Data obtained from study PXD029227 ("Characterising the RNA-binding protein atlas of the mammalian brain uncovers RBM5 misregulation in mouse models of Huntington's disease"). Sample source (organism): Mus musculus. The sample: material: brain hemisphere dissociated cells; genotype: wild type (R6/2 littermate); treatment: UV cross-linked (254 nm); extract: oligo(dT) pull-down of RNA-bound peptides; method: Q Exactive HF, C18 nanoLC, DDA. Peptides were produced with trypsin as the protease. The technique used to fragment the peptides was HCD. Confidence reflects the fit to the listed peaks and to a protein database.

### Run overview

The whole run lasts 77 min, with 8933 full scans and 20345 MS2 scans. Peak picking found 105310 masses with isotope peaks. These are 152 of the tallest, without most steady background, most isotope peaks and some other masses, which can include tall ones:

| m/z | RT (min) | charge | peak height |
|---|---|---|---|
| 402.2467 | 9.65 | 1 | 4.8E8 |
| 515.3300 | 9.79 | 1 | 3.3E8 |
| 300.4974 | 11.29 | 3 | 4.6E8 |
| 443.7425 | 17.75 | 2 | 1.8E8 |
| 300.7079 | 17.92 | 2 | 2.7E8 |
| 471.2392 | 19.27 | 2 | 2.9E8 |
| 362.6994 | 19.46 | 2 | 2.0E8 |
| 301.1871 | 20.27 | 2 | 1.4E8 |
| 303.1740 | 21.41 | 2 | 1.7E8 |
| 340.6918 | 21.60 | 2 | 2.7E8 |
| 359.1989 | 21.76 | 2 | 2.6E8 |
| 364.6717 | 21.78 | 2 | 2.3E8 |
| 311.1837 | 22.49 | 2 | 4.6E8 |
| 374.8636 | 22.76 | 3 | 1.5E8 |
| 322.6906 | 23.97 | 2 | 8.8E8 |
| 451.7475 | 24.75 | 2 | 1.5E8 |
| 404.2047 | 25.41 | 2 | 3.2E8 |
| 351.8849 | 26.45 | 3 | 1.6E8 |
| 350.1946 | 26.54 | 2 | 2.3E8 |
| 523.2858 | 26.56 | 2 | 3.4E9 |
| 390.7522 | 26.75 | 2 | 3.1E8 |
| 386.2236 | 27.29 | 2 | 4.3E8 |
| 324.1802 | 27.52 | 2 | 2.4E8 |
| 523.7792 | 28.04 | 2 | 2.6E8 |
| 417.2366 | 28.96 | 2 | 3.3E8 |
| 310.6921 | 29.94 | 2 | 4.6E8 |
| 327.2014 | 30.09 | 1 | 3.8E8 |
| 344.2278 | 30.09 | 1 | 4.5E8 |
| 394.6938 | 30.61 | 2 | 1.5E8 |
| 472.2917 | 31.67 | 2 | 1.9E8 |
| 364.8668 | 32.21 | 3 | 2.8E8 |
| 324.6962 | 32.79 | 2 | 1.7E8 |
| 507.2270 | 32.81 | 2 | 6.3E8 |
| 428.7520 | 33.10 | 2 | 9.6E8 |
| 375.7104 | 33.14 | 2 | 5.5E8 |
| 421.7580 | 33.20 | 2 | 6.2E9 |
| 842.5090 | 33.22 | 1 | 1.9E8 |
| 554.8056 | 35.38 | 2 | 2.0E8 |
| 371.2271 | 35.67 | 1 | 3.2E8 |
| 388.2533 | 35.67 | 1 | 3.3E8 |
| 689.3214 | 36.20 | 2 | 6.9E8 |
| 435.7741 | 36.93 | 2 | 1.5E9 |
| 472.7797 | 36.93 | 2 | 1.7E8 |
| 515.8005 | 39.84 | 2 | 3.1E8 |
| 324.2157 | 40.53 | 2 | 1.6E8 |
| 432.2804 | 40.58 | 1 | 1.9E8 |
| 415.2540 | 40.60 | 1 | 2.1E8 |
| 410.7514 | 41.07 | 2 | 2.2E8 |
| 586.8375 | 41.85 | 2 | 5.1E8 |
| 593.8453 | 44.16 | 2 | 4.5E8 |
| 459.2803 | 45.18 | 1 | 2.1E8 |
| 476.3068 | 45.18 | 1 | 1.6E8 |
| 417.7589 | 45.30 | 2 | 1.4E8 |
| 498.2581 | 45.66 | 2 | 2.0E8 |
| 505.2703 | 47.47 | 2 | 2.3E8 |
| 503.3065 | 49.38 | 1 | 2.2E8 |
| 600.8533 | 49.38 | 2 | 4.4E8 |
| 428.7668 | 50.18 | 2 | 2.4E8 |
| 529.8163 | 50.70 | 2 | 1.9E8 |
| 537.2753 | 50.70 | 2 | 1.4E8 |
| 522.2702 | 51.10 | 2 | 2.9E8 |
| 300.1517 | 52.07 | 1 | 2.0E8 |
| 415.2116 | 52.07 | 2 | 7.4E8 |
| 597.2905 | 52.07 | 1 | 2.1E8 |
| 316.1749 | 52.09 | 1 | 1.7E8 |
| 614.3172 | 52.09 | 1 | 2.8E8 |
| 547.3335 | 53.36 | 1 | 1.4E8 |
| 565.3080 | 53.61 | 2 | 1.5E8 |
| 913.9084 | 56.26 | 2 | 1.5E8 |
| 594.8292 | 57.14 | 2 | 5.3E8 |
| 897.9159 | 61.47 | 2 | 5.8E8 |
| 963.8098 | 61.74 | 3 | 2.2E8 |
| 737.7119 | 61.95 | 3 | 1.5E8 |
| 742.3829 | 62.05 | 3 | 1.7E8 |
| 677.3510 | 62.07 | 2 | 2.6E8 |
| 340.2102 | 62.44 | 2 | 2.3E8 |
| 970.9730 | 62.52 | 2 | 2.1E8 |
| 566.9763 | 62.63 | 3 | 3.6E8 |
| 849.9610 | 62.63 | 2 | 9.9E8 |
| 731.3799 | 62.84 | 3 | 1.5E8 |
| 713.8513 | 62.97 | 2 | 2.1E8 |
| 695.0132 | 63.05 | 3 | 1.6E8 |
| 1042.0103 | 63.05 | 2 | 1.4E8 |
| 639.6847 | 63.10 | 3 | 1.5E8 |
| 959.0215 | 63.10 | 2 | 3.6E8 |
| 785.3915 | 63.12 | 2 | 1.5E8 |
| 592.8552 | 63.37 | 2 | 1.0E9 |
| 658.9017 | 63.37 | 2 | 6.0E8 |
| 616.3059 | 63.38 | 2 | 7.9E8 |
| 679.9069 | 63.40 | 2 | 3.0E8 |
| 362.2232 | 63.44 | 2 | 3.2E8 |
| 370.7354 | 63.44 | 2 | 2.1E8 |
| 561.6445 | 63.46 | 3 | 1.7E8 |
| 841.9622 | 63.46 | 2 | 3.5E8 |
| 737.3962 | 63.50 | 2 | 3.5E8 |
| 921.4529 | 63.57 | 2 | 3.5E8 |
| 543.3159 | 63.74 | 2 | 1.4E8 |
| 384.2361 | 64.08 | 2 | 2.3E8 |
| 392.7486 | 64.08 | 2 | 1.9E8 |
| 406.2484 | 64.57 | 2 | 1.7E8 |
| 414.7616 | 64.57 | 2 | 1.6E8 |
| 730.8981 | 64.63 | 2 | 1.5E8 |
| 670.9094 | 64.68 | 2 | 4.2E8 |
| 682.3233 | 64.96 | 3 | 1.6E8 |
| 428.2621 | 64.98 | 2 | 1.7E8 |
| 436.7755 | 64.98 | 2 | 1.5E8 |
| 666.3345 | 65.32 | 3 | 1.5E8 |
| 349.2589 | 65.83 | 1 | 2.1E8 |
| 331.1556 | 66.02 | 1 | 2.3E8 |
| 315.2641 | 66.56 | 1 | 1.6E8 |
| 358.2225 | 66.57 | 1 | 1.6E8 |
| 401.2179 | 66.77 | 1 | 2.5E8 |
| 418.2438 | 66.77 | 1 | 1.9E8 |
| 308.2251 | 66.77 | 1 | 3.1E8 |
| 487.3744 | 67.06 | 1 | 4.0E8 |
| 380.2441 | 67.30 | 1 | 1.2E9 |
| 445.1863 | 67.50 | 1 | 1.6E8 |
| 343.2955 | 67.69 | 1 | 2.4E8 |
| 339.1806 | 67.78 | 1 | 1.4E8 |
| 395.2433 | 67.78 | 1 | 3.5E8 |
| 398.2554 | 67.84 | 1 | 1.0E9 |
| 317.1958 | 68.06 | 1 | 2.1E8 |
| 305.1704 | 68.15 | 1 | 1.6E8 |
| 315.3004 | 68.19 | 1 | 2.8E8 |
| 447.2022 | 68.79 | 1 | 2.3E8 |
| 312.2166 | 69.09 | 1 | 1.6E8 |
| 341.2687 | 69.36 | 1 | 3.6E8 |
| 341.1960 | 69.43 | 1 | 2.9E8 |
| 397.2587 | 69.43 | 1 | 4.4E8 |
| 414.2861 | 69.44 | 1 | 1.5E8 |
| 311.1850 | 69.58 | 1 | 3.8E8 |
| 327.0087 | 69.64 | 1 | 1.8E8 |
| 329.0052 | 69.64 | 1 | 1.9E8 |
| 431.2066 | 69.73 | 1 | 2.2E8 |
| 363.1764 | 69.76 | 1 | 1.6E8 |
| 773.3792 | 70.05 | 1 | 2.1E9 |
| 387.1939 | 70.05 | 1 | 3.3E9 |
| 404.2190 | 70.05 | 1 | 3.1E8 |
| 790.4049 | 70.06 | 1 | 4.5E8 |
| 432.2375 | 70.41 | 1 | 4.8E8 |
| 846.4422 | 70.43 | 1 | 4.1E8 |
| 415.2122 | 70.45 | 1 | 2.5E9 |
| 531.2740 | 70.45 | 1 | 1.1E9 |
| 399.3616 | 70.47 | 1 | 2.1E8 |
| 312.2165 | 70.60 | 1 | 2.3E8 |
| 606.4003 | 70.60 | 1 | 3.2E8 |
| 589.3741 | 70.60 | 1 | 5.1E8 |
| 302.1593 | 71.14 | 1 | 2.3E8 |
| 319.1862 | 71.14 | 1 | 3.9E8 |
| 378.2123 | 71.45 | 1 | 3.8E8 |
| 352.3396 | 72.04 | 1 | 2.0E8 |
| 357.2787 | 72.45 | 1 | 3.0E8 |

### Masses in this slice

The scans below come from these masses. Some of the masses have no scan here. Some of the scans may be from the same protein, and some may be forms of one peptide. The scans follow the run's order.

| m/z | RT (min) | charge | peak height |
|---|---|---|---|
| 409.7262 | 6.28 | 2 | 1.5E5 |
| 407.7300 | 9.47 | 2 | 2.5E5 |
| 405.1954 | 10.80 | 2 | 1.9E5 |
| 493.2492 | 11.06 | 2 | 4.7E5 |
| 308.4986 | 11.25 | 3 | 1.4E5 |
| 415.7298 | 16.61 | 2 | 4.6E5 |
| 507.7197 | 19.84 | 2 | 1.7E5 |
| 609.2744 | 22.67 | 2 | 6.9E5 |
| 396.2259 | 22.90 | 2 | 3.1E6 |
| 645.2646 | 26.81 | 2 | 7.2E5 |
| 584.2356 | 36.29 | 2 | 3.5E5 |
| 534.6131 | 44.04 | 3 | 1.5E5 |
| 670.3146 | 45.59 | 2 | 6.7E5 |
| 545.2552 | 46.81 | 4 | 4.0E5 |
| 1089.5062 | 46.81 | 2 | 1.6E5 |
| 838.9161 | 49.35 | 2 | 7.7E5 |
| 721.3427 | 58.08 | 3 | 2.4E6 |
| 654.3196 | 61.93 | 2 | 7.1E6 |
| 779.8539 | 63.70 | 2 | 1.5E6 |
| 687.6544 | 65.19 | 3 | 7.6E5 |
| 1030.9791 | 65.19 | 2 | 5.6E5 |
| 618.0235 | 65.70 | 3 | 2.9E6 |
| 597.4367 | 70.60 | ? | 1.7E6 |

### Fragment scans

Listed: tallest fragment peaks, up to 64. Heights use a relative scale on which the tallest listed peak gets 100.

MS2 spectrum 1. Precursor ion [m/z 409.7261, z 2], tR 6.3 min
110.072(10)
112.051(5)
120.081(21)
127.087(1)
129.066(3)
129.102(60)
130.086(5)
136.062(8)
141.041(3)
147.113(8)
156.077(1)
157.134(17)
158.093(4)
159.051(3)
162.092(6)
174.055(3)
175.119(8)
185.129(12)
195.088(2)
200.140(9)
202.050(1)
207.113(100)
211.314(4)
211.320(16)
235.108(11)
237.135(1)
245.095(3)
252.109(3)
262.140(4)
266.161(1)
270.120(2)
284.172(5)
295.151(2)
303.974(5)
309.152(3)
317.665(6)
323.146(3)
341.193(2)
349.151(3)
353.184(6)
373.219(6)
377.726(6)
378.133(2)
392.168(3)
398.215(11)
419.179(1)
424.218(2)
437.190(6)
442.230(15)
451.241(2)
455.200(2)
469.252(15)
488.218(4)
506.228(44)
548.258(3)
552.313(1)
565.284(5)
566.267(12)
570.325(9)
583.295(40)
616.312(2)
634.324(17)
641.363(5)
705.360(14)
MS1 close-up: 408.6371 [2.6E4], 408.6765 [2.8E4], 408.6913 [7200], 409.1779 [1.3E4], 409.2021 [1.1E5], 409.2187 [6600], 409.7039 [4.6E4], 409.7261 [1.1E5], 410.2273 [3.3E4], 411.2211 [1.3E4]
Suggested sequence: LAKPM[Oxidation]DK, very strong
Fragment annotation: 147.113: y1, 262.140: y2, 506.228: y4, 634.324: y5, 317.665: y5 2+, 705.360: y6, 353.184: y6 2+, 185.129: b2, 129.102: y1-H2O, 130.086: y1-NH3, 442.230: y4-CH4SO, 488.218: y4-H2O, 570.325: y5-CH4SO, 616.312: y5-H2O, 309.152: y5-NH3 2+, 641.363: y6-CH4SO, 157.134: a2, 377.726: p-CH4SO 2+
Further peaks fit a co-eluting peptide: SFNAGGHK [z=2] - 235.108: b2, 284.172: y2, 341.193: y3, 349.151: b3, 398.215: y4, 469.252: y5, 583.295: y6

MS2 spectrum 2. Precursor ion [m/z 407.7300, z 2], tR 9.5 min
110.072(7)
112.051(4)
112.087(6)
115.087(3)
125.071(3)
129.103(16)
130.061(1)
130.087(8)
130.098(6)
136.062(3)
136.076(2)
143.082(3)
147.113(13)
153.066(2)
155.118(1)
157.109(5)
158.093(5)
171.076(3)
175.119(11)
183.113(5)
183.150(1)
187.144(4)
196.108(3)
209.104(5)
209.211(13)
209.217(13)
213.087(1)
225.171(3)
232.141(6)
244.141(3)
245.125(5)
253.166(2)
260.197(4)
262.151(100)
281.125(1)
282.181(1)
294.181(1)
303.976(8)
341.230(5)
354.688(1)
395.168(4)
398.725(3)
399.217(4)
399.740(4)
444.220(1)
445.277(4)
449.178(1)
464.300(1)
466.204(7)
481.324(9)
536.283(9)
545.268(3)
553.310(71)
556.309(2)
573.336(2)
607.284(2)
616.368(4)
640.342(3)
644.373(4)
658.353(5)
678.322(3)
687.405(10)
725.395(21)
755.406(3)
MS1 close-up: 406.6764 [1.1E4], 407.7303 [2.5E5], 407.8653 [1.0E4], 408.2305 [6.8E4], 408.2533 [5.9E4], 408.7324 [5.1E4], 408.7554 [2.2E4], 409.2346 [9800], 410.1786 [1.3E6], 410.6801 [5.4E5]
Suggested sequence: RLAPDSR, very strong
Fragment annotation: 175.119: y1, 262.151: y2, 545.268: y5, 658.353: y6, 341.230: b3, 553.310: b5, 640.342: b6, 157.109: y1-H2O, 158.093: y1-NH3, 244.141: y2-H2O, 245.125: y2-NH3, 253.166: b2-NH3, 536.283: b5-NH3, 398.725: p-H2O 2+, 399.217: p-NH3 2+, 213.087: PD internal, 282.181: LAP internal, 112.087: Imm-R-NH3

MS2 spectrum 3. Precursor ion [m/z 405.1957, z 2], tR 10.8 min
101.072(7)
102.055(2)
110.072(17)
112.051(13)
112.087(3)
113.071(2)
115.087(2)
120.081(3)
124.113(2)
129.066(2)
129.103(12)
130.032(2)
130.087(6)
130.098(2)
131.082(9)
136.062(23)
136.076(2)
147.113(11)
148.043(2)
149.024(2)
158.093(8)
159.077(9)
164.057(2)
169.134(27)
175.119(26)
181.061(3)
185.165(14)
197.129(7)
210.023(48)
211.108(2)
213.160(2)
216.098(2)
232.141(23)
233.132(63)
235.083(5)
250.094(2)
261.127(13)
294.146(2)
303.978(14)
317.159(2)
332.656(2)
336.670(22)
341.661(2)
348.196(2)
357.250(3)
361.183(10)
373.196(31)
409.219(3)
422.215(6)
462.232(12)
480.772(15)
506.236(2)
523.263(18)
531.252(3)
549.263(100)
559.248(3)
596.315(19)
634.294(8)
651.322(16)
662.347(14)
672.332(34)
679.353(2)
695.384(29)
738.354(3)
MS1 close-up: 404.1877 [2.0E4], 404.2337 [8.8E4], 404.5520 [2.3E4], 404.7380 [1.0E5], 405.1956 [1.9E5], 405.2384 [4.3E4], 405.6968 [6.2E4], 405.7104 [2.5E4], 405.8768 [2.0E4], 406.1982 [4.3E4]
Suggested sequence: M[Oxidation]LSTEGR, very strong
Fragment annotation: 175.119: y1, 232.141: y2, 361.183: y3, 462.232: y4, 549.263: y5, 662.347: y6, 261.127: b2, 158.093: y1-NH3, 531.252: y5-H2O, 197.129: b2-CH4SO, 233.132: a2, 373.196: p-CH4SO 2+, 102.055: Imm-E, 112.087: Imm-R-NH3

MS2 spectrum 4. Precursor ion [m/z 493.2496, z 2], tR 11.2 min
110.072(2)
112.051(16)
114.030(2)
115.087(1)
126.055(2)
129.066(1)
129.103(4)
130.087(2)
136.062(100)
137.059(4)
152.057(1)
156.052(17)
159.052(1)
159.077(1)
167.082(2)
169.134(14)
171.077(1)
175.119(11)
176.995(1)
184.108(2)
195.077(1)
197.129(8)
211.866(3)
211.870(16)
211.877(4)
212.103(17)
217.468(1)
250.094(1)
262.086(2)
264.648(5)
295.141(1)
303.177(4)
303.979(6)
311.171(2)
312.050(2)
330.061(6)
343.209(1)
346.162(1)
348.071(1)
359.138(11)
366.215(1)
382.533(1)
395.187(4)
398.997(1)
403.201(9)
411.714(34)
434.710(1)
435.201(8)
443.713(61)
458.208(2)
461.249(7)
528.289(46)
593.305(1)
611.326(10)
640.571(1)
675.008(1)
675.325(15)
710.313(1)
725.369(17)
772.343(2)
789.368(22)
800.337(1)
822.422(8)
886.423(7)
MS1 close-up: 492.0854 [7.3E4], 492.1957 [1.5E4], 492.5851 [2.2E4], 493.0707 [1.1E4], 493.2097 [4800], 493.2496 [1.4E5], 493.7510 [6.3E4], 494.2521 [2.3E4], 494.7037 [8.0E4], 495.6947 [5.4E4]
Suggested sequence: VPNM[Oxidation]PQQR, very strong
Fragment annotation: 175.119: y1, 303.177: y2, 528.289: y4, 264.648: y4 2+, 675.325: y5, 789.368: y6, 395.187: y6 2+, 886.423: y7, 443.713: y7 2+, 197.129: b2, 311.171: b3, 458.208: b4, 611.326: y5-CH4SO, 725.369: y6-CH4SO, 772.343: y6-NH3, 822.422: y7-CH4SO, 411.714: y7-CH4SO 2+, 435.201: y7-NH3 2+, 169.134: a2, 461.249: p-CH4SO 2+, 359.138: PNM[Oxidation] internal

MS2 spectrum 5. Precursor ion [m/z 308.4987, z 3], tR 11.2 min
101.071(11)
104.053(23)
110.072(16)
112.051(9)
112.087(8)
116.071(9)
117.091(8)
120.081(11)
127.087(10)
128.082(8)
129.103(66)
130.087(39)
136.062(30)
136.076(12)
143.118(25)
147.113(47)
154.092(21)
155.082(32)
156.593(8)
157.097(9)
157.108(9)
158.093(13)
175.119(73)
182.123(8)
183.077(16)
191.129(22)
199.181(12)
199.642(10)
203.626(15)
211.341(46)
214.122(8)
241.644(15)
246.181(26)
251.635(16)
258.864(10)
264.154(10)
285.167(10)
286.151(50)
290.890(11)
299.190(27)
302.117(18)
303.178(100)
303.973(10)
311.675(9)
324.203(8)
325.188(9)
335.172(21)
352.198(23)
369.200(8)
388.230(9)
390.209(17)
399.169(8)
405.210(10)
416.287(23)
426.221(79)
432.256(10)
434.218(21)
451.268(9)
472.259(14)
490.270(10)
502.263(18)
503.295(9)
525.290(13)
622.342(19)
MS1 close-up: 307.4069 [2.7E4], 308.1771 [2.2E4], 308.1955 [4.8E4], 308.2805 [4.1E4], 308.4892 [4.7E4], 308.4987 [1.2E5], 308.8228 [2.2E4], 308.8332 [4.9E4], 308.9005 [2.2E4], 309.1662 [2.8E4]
Suggested sequence: KLM[Oxidation]TMQR, strong
Fragment annotation: 175.119: y1, 303.178: y2, 434.218: y3, 490.270: b4, 157.108: y1-H2O, 158.093: y1-NH3, 285.167: y2-H2O, 286.151: y2-NH3, 472.259: b4-H2O, 101.071: Imm-Q, 104.053: Imm-M, 112.087: Imm-R-NH3

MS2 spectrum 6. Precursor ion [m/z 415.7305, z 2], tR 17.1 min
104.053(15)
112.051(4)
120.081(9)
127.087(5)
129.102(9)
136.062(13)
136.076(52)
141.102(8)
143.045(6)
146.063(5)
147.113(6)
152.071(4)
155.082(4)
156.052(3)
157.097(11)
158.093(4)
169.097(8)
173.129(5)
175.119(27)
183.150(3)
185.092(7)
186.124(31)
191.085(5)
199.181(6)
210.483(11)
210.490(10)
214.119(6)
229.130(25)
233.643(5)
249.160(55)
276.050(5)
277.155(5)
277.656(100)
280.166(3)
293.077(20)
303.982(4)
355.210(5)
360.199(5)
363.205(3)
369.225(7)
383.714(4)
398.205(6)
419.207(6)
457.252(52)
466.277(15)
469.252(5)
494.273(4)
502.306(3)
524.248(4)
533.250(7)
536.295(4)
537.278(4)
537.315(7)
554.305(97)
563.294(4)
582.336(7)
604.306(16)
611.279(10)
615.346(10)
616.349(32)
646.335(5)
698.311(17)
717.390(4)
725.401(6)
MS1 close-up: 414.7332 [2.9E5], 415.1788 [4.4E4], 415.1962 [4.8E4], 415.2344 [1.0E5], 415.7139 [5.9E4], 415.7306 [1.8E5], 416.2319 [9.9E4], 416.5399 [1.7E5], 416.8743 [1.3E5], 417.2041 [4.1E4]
Suggested sequence: YIPPGQR, moderate
Fragment annotation: 175.119: y1, 360.199: y3, 457.252: y4, 229.130: y4 2+, 554.305: y5, 277.656: y5 2+, 277.155: b2, 158.093: y1-NH3, 537.278: y5-NH3, 249.160: a2, 127.087: PG-CO internal, 155.082: PG internal, 136.076: Imm-Y

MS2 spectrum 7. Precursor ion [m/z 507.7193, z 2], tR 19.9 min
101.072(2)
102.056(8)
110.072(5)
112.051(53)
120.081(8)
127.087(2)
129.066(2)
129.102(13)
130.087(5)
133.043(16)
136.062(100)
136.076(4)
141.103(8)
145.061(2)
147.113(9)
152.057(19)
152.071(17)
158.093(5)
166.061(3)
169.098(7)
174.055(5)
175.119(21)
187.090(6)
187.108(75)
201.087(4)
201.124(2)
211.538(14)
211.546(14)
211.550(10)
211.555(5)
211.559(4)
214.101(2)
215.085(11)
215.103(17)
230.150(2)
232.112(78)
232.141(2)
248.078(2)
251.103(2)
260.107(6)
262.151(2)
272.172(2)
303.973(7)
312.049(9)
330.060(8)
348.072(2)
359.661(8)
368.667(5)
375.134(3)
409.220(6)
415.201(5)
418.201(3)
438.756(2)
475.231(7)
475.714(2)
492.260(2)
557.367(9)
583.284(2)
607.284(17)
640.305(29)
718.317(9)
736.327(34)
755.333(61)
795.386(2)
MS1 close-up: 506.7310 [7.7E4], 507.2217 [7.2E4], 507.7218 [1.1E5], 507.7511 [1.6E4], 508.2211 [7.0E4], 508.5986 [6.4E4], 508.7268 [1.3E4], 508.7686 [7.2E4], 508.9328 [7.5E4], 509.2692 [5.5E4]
Suggested sequence: C[Carbamidomethyl]VDGSSSFR, very strong
Fragment annotation: 175.119: y1, 409.220: y3, 583.284: y5, 640.305: y6, 755.333: y7, 260.107: b2, 375.134: b3, 158.093: y1-NH3, 133.043: a1, 232.112: a2, 120.081: Imm-F

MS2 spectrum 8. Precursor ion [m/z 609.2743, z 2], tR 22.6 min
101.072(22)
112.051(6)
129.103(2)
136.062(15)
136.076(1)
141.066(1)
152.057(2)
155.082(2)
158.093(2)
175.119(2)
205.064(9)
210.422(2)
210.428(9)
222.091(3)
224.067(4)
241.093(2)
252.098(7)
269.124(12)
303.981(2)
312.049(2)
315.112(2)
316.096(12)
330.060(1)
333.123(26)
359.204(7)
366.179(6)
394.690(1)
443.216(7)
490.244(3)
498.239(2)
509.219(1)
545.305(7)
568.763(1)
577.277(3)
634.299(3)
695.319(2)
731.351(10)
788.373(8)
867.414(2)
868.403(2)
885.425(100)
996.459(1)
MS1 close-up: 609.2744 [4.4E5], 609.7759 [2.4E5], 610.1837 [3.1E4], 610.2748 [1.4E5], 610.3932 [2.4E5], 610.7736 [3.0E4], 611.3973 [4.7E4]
Suggested sequence: M[Oxidation]GQPGPGSMPSR, very strong
Fragment annotation: 175.119: y1, 359.204: y3, 490.244: y4, 577.277: y5, 634.299: y6, 731.351: y7, 366.179: y7 2+, 788.373: y8, 394.690: y8 2+, 885.425: y9, 443.216: y9 2+, 205.064: b2, 333.123: b3, 158.093: y1-NH3, 867.414: y9-H2O, 868.403: y9-NH3, 996.459: y10-NH3, 498.239: y10-H2O 2+, 141.066: b2-CH4SO, 269.124: b3-CH4SO, 315.112: b3-H2O, 316.096: b3-NH3, 155.082: PG internal, 101.072: Imm-Q

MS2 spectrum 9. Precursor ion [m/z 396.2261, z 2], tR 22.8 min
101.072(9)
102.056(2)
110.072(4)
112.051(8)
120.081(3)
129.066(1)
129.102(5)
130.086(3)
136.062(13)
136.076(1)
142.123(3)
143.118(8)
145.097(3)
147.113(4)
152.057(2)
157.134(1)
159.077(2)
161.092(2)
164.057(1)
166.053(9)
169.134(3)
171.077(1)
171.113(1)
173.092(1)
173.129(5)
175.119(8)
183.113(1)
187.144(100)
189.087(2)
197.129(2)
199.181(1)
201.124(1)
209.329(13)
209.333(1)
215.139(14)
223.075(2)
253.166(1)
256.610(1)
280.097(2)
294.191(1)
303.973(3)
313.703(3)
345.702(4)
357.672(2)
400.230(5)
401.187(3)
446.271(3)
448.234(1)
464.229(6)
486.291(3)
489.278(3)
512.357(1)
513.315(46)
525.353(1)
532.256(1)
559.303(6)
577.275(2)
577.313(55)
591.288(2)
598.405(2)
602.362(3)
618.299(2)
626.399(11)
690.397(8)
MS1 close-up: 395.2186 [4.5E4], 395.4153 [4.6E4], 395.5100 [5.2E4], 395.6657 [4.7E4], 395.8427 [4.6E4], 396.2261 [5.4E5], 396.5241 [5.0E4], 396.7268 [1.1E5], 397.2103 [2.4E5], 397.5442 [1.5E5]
Suggested sequence: TSINSLR isolated at M+1, very weak; or TLLSAMR, very weak
Another sequence also explains some of the peaks.
Fragment annotation, taking the likeliest candidate: 175.119: y1, 489.278: y4, 602.362: y5, 189.087: b2, 171.077: b2-H2O, 161.092: a2

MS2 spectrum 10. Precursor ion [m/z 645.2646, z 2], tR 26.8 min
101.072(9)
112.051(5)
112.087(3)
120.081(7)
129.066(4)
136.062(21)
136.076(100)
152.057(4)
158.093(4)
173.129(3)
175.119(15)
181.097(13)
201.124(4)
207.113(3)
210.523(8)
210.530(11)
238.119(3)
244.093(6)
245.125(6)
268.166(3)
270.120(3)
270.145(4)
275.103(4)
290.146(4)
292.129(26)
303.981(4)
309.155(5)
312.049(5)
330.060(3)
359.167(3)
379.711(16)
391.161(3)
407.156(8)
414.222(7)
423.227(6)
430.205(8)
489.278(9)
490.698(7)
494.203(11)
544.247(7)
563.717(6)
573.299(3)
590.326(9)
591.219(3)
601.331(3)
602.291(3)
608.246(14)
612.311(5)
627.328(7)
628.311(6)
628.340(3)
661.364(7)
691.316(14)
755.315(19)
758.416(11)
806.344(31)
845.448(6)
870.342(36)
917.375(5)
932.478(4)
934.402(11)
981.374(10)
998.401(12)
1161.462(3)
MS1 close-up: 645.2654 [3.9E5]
Suggested sequence: GAYQDFNGM[Oxidation]DR, very strong
Fragment annotation: 175.119: y1, 290.146: y2, 494.203: y4, 608.246: y5, 755.315: y6, 870.342: y7, 998.401: y8, 1161.462: y9, 129.066: b2, 292.129: b3, 158.093: y1-NH3, 430.205: y4-CH4SO, 544.247: y5-CH4SO, 591.219: y5-NH3, 691.316: y6-CH4SO, 806.344: y7-CH4SO, 934.402: y8-CH4SO, 981.374: y8-NH3, 490.698: y8-H2O 2+, 101.072: a2, 244.093: QD internal, 391.161: QDF internal, 407.156: YQD internal, 112.087: Imm-R-NH3, 120.081: Imm-F, 136.076: Imm-Y

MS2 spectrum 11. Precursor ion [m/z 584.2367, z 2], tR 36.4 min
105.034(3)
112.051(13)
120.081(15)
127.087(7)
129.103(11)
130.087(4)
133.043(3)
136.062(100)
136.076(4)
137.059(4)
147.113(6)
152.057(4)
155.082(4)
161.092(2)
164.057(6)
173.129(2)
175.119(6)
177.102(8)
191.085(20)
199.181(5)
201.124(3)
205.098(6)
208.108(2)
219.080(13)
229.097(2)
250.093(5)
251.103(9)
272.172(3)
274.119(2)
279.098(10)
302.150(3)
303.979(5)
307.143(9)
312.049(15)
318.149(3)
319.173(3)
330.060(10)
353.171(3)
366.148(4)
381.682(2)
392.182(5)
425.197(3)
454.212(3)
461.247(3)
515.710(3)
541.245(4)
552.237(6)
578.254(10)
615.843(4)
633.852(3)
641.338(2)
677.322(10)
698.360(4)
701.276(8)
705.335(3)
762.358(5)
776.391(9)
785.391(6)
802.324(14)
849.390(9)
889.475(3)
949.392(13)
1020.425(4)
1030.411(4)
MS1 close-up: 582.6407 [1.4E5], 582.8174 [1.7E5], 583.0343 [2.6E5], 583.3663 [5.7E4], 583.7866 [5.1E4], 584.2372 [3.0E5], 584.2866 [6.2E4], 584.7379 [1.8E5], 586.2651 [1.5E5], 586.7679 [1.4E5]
Suggested sequence: M[Oxidation]AFTC[Carbamidomethyl]SFC[Carbamidomethyl]K, very strong
Fragment annotation: 147.113: y1, 307.143: y2, 454.212: y3, 541.245: y4, 701.276: y5, 802.324: y6, 949.392: y7, 1020.425: y8, 219.080: b2, 366.148: b3, 129.103: y1-H2O, 130.087: y1-NH3, 155.082: b2-CH4SO, 302.150: b3-CH4SO, 191.085: a2, 552.237: p-CH4SO 2+, 120.081: Imm-F, 133.043: Imm-C(cam)

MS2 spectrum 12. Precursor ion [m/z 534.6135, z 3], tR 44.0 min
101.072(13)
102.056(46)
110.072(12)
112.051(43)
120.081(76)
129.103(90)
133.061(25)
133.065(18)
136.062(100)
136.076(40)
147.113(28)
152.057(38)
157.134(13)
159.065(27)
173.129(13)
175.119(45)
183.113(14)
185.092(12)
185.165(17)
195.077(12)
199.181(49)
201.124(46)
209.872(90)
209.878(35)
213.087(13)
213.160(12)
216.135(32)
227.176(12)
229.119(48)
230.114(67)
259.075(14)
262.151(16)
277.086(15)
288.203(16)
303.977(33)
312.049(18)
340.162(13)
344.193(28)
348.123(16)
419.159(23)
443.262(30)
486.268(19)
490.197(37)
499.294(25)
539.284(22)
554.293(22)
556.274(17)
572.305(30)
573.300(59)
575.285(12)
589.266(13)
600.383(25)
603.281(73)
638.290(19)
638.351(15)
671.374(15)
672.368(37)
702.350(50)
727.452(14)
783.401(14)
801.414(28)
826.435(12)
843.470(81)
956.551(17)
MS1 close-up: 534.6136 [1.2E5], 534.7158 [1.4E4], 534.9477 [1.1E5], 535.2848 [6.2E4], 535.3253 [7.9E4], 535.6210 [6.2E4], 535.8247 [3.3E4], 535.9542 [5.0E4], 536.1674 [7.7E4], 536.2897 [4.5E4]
Suggested sequence: AAM[Oxidation]EALVVEVSKQPN, very strong
Fragment annotation: 133.061: y1, 230.114: y2, 486.268: y4, 573.300: y5, 672.368: y6, 419.159: b4, 490.197: b5, 603.281: b6, 702.350: b7, 801.414: b8, 213.087: y2-NH3, 340.162: y3-H2O, 556.274: y5-NH3, 539.284: b6-CH4SO, 638.351: b7-CH4SO, 783.401: b8-H2O, 575.285: a6, 344.193: SKQ internal, 348.123: AM[Oxidation]E internal, 443.262: VSKQ internal, 101.072: Imm-Q, 102.056: Imm-E

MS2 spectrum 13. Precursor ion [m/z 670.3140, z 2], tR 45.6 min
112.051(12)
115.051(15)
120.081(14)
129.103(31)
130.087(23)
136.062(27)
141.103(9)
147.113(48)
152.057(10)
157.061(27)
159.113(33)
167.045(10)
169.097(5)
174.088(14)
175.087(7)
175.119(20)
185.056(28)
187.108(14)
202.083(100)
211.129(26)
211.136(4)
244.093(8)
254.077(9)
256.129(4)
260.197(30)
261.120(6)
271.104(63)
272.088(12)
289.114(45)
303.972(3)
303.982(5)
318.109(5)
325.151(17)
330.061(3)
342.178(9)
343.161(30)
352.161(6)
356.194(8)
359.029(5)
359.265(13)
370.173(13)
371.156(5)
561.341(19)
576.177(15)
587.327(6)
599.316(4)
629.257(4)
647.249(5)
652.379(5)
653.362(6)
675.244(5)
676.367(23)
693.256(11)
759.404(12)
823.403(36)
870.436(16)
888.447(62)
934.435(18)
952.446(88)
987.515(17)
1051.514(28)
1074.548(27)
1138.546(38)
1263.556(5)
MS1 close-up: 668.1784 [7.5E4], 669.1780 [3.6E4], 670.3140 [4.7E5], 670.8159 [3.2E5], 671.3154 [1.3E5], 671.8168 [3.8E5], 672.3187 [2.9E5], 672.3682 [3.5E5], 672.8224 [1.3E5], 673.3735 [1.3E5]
Suggested sequence: SNSVEM[Oxidation]DW[Oxidation]VLK, strong
Fragment annotation: 147.113: y1, 260.197: y2, 359.265: y3, 561.341: y4, 676.367: y5, 823.403: y6, 952.446: y7, 1051.514: y8, 1138.546: y9, 202.083: b2, 289.114: b3, 129.103: y1-H2O, 130.087: y1-NH3, 759.404: y6-CH4SO, 888.447: y7-CH4SO, 934.435: y7-H2O, 987.515: y8-CH4SO, 1074.548: y9-CH4SO, 185.056: b2-NH3, 271.104: b3-H2O, 272.088: b3-NH3, 370.173: b4-H2O, 371.156: b4-NH3, 174.088: a2, 261.120: a3, 159.113: SV-CO internal, 169.097: SV-H2O internal, 187.108: SV internal, 318.109: DW[Oxidation] internal

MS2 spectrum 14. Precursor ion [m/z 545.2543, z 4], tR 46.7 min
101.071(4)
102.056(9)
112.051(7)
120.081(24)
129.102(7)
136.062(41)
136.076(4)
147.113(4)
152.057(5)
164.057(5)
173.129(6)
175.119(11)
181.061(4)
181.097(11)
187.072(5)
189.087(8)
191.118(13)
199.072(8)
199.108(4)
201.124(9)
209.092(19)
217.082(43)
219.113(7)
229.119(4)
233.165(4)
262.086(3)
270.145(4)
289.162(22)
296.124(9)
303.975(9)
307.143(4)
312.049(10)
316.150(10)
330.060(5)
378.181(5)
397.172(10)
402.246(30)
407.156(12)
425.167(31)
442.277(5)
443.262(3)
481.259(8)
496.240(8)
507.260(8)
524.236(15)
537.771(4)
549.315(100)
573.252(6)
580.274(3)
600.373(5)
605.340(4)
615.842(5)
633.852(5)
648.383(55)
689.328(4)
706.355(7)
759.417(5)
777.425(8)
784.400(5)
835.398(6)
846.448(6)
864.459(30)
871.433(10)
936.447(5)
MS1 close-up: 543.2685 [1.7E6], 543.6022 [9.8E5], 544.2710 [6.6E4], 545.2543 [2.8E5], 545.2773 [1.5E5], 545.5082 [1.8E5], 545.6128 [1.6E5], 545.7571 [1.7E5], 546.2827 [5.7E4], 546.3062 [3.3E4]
Suggested sequence: VTGEADVEFATHEDAVAAMSK, very weak; or VTGEADVEFATHEDAVAAM[Oxidation]AK, very weak
Fragment annotation, taking the likeliest candidate: 147.113: y1, 507.260: y5, 580.274: y11 2+, 689.328: y13 2+, 201.124: b2, 573.252: b6, 129.102: y1-H2O, 173.129: a2, 102.056: Imm-E, 120.081: Imm-F

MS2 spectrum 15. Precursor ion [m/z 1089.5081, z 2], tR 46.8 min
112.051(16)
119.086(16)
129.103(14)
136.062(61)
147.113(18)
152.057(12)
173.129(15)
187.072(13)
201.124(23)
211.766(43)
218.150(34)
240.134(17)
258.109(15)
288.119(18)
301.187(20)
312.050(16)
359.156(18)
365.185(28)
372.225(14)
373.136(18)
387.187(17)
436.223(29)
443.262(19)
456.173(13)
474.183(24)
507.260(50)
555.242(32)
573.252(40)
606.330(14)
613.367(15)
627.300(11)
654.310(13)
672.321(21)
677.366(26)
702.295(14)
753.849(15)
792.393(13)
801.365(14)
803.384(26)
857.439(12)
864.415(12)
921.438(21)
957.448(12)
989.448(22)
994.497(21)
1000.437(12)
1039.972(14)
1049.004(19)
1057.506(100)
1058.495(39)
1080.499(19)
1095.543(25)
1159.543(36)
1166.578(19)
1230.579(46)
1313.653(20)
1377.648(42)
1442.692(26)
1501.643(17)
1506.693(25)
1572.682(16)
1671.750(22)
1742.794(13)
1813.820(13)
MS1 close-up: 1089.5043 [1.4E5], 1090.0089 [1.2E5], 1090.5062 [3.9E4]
Suggested sequence: VTGEADVEFATHEDAVAAM[Oxidation]AK, moderate; or VTGEADVEFATHEDAVAAMSK, very weak
Another sequence also explains some of the peaks.
Fragment annotation, taking the likeliest candidate: 147.113: y1, 218.150: y2, 365.185: y3, 436.223: y4, 507.260: y5, 606.330: y6, 677.366: y7, 792.393: y8, 921.438: y9, 1058.495: y10, 1159.543: y11, 1230.579: y12, 1377.648: y13, 1506.693: y14, 753.849: y14 2+, 803.384: y15 2+, 989.448: y19 2+, 1039.972: y20 2+, 201.124: b2, 387.187: b4, 573.252: b6, 672.321: b7, 801.365: b8, 1501.643: b14, 1572.682: b15, 1671.750: b16, 1742.794: b17, 1813.820: b18, 129.103: y1-H2O, 301.187: y3-CH4SO, 372.225: y4-CH4SO, 443.262: y5-CH4SO, 613.367: y7-CH4SO, 857.439: y9-CH4SO, 994.497: y10-CH4SO, 1095.543: y11-CH4SO, 1166.578: y12-CH4SO, 1313.653: y13-CH4SO, 1442.692: y14-CH4SO, 957.448: y19-CH4SO 2+, 240.134: b3-H2O, 555.242: b6-H2O, 654.310: b7-H2O, 173.129: a2, 1057.506: p-CH4SO 2+, 1080.499: p-H2O 2+, 187.072: GE internal, 258.109: GEA internal, 288.119: TGE internal, 359.156: TGEA internal, 373.136: GEAD internal

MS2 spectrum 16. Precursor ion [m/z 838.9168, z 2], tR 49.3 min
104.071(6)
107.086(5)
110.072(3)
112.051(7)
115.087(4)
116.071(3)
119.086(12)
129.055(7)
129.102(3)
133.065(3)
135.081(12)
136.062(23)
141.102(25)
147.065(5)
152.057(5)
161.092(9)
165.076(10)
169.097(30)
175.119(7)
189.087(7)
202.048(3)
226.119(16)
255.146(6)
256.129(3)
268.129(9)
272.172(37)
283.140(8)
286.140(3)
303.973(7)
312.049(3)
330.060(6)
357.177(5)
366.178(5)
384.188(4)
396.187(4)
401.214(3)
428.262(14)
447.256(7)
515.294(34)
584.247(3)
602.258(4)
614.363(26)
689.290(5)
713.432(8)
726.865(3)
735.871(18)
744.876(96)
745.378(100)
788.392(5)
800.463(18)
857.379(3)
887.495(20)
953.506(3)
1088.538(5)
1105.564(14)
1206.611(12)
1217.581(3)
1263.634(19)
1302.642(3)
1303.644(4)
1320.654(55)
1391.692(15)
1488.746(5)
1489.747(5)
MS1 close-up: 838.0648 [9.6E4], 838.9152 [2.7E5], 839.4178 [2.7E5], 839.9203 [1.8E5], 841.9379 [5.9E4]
Suggested sequence: TSPAGGTW[Dioxidation]SSVVSGVPR, strong
Fragment annotation: 175.119: y1, 272.172: y2, 428.262: y4, 515.294: y5, 614.363: y6, 713.432: y7, 800.463: y8, 887.495: y9, 1105.564: y10, 1206.611: y11, 1263.634: y12, 1320.654: y13, 1391.692: y14, 1488.746: y15, 744.876: y15 2+, 788.392: y16 2+, 189.087: b2, 286.140: b3, 357.177: b4, 255.146: y2-NH3, 1088.538: y10-NH3, 1302.642: y13-H2O, 735.871: y15-H2O 2+, 268.129: b3-H2O, 396.187: b5-H2O, 161.092: a2, 141.102: PA-CO internal, 169.097: PA internal, 226.119: PAG internal, 256.129: SPA internal, 283.140: PAGG internal, 384.188: PAGGT internal, 602.258: PAGGTW[Dioxidation] internal, 745.378: y15 2+ isotope, 1303.644: y13-H2O isotope, 1489.747: y15 isotope

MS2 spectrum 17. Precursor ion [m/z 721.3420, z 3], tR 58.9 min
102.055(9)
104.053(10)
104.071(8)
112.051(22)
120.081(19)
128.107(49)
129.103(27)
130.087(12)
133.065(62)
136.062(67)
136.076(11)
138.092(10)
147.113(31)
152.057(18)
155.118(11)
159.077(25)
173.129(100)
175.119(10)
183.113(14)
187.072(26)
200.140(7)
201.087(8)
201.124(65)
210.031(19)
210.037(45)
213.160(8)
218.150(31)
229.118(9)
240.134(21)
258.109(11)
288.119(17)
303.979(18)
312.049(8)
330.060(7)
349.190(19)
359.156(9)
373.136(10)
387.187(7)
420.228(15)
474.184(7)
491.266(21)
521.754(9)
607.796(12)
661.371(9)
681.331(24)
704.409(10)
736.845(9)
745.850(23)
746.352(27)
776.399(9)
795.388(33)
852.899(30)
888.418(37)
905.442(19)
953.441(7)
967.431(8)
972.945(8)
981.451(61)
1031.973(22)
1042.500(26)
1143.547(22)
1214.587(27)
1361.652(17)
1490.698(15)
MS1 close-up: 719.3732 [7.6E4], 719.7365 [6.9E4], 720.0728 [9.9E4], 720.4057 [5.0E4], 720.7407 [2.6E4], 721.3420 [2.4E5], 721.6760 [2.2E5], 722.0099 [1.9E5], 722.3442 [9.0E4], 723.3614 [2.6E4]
Suggested sequence: VTGEADVEFATHEDAVAAMAK, very strong
Fragment annotation: 147.113: y1, 218.150: y2, 349.190: y3, 420.228: y4, 491.266: y5, 661.371: y7, 776.399: y8, 905.442: y9, 1042.500: y10, 521.754: y10 2+, 1143.547: y11, 1214.587: y12, 607.796: y12 2+, 1361.652: y13, 681.331: y13 2+, 1490.698: y14, 745.850: y14 2+, 795.388: y15 2+, 852.899: y16 2+, 888.418: y17 2+, 981.451: y19 2+, 1031.973: y20 2+, 201.124: b2, 387.187: b4, 972.945: b19 2+, 129.103: y1-H2O, 130.087: y1-NH3, 200.140: y2-H2O, 736.845: y14-H2O 2+, 183.113: b2-H2O, 240.134: b3-H2O, 173.129: a2, 159.077: TG internal, 187.072: GE internal, 201.087: EA internal, 229.118: VE internal, 258.109: GEA internal, 288.119: TGE internal, 359.156: TGEA internal, 373.136: GEAD internal, 102.055: Imm-E, 104.053: Imm-M, 120.081: Imm-F, 746.352: y14 2+ isotope

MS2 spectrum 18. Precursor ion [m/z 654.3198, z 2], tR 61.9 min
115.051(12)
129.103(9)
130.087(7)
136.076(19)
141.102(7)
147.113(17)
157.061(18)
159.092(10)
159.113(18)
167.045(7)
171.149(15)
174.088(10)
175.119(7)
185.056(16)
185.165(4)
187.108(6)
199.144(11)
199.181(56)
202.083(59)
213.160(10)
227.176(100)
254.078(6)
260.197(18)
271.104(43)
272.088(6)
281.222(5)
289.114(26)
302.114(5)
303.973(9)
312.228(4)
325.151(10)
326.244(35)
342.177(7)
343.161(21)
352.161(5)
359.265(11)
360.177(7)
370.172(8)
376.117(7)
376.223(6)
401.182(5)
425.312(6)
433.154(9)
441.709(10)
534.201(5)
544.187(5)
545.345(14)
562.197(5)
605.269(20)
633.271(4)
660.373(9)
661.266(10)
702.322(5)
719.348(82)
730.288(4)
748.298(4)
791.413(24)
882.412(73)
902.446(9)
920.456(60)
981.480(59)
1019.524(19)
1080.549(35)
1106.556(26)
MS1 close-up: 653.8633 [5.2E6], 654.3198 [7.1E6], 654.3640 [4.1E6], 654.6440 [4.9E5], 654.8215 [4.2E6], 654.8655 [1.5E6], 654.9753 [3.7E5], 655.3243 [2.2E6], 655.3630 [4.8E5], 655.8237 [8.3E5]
Relative to scan 13, this peptide measures about 31.99 Da lighter. Shared peaks include that scan's b2, b3, y1, y2 and y3. Moved by the same mass: scan 13's y6 to 791.413, y7 to 920.456, y8 to 1019.524, y9 to 1106.556.
Suggested sequence: SNSVEMDWVLK, very strong
Fragment annotation: 147.113: y1, 260.197: y2, 359.265: y3, 545.345: y4, 660.373: y5, 791.413: y6, 920.456: y7, 1019.524: y8, 1106.556: y9, 202.083: b2, 289.114: b3, 129.103: y1-H2O, 130.087: y1-NH3, 902.446: y7-H2O, 185.056: b2-NH3, 271.104: b3-H2O, 272.088: b3-NH3, 370.172: b4-H2O, 174.088: a2, 376.117: EMD internal, 401.182: DWV internal, 433.154: MDW internal, 562.197: EMDW internal, 159.092: Imm-W

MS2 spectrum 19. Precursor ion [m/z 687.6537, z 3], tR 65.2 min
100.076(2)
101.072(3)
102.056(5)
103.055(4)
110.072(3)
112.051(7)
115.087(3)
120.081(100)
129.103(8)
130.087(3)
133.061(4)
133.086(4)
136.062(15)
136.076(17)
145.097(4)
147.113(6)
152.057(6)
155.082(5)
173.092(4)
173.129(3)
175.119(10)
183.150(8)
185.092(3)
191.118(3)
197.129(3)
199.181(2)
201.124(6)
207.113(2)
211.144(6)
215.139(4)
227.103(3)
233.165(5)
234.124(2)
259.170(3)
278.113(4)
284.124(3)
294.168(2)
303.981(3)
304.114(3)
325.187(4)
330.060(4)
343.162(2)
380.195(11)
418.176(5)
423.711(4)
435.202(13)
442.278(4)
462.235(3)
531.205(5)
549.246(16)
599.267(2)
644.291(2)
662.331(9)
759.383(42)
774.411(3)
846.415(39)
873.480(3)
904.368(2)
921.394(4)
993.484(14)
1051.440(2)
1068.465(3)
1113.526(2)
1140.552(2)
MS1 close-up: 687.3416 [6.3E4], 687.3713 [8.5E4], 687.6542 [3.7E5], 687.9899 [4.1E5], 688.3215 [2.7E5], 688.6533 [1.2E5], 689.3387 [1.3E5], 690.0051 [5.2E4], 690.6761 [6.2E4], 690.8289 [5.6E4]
Suggested sequence: ATENDIYNFFSPLNP[Oxidation]M[Oxidation]R, strong
Fragment annotation: 175.119: y1, 435.202: y3, 549.246: y4, 662.331: y5, 759.383: y6, 380.195: y6 2+, 846.415: y7, 423.711: y7 2+, 993.484: y8, 1140.552: y9, 173.092: b2, 531.205: b5, 644.291: b6, 921.394: b8, 1068.465: b9, 418.176: y3-NH3, 155.082: b2-H2O, 284.124: b3-H2O, 904.368: b8-NH3, 1051.440: b9-NH3, 145.097: a2, 183.150: PL-CO internal, 185.092: SP internal, 211.144: PL internal, 278.113: YN internal, 325.187: PLN internal, 343.162: NDI internal, 102.056: Imm-E, 120.081: Imm-F, 136.076: Imm-Y

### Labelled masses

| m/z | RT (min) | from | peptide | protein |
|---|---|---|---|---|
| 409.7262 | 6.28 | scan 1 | LAKPM[Oxidation]DK | Znf326 |
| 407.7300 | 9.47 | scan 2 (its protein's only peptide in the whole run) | RLAPDSR | Josd2 (rests on one peptide) |
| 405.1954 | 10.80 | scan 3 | M[Oxidation]LSTEGR | Hnrnph2 |
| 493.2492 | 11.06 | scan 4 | VPNM[Oxidation]PQQR | Atxn2 |
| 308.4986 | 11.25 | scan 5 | KLM[Oxidation]TMQR | Hnrnph2 |
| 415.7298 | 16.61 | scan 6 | YIPPGQR (uncertain) | Atxn2, if the peptide is right |
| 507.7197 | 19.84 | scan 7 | C[Carbamidomethyl]VDGSSSFR | Grm5 |
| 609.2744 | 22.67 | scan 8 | M[Oxidation]GQPGPGSMPSR | Atxn2 |
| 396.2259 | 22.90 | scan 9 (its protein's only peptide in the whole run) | TSINSLR isolated at M+1 (only a guess) | Jph3, if the peptide is right (rests on one peptide) |
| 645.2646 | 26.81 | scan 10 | GAYQDFNGM[Oxidation]DR | Znf326 |
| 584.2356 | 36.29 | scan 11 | M[Oxidation]AFTC[Carbamidomethyl]SFC[Carbamidomethyl]K | Znf326 |
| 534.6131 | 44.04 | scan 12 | AAM[Oxidation]EALVVEVSKQPN | Dhx9 |
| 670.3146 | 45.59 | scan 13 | SNSVEM[Oxidation]DW[Oxidation]VLK | Hnrnph2 |
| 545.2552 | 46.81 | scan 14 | VTGEADVEFATHEDAVAAMSK (only a guess) | Hnrnph1, if the peptide is right |
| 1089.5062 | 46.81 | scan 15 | VTGEADVEFATHEDAVAAM[Oxidation]AK (uncertain) | Hnrnph2, if the peptide is right |
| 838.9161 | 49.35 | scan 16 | TSPAGGTW[Dioxidation]SSVVSGVPR | Atxn2 |
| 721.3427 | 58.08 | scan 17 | VTGEADVEFATHEDAVAAMAK | Hnrnph2 |
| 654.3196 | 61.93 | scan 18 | SNSVEMDWVLK | Hnrnph2 |
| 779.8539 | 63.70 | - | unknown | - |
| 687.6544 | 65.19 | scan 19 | ATENDIYNFFSPLNP[Oxidation]M[Oxidation]R | Hnrnph2 |
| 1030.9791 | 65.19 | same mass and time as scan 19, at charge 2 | ATENDIYNFFSPLNP[Oxidation]M[Oxidation]R | Hnrnph2 |
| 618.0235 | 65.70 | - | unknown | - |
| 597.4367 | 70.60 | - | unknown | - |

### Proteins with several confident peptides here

- Scans 1, 10 and 11: 3 peptides of DBIRD complex subunit ZNF326 (Znf326, O88291). These scans cover residues 14-24, 258-264 and 310-318 of its 580 residues.
- Scans 3, 5, 13, 17, 18 and 19: 5 peptides of Heterogeneous nuclear ribonucleoprotein H2 (Hnrnph2, P70333). These scans cover residues 2-8, 88-98, 200-206, 300-316 and 327-347 of its 449 residues. Scan 15 may belong here too.
- Scans 4, 8 and 16: 3 peptides of Ataxin-2 (Atxn2, O70305). These scans cover residues 485-496, 635-651 and 973-980 of its 1285 residues. Scan 6 may belong here too.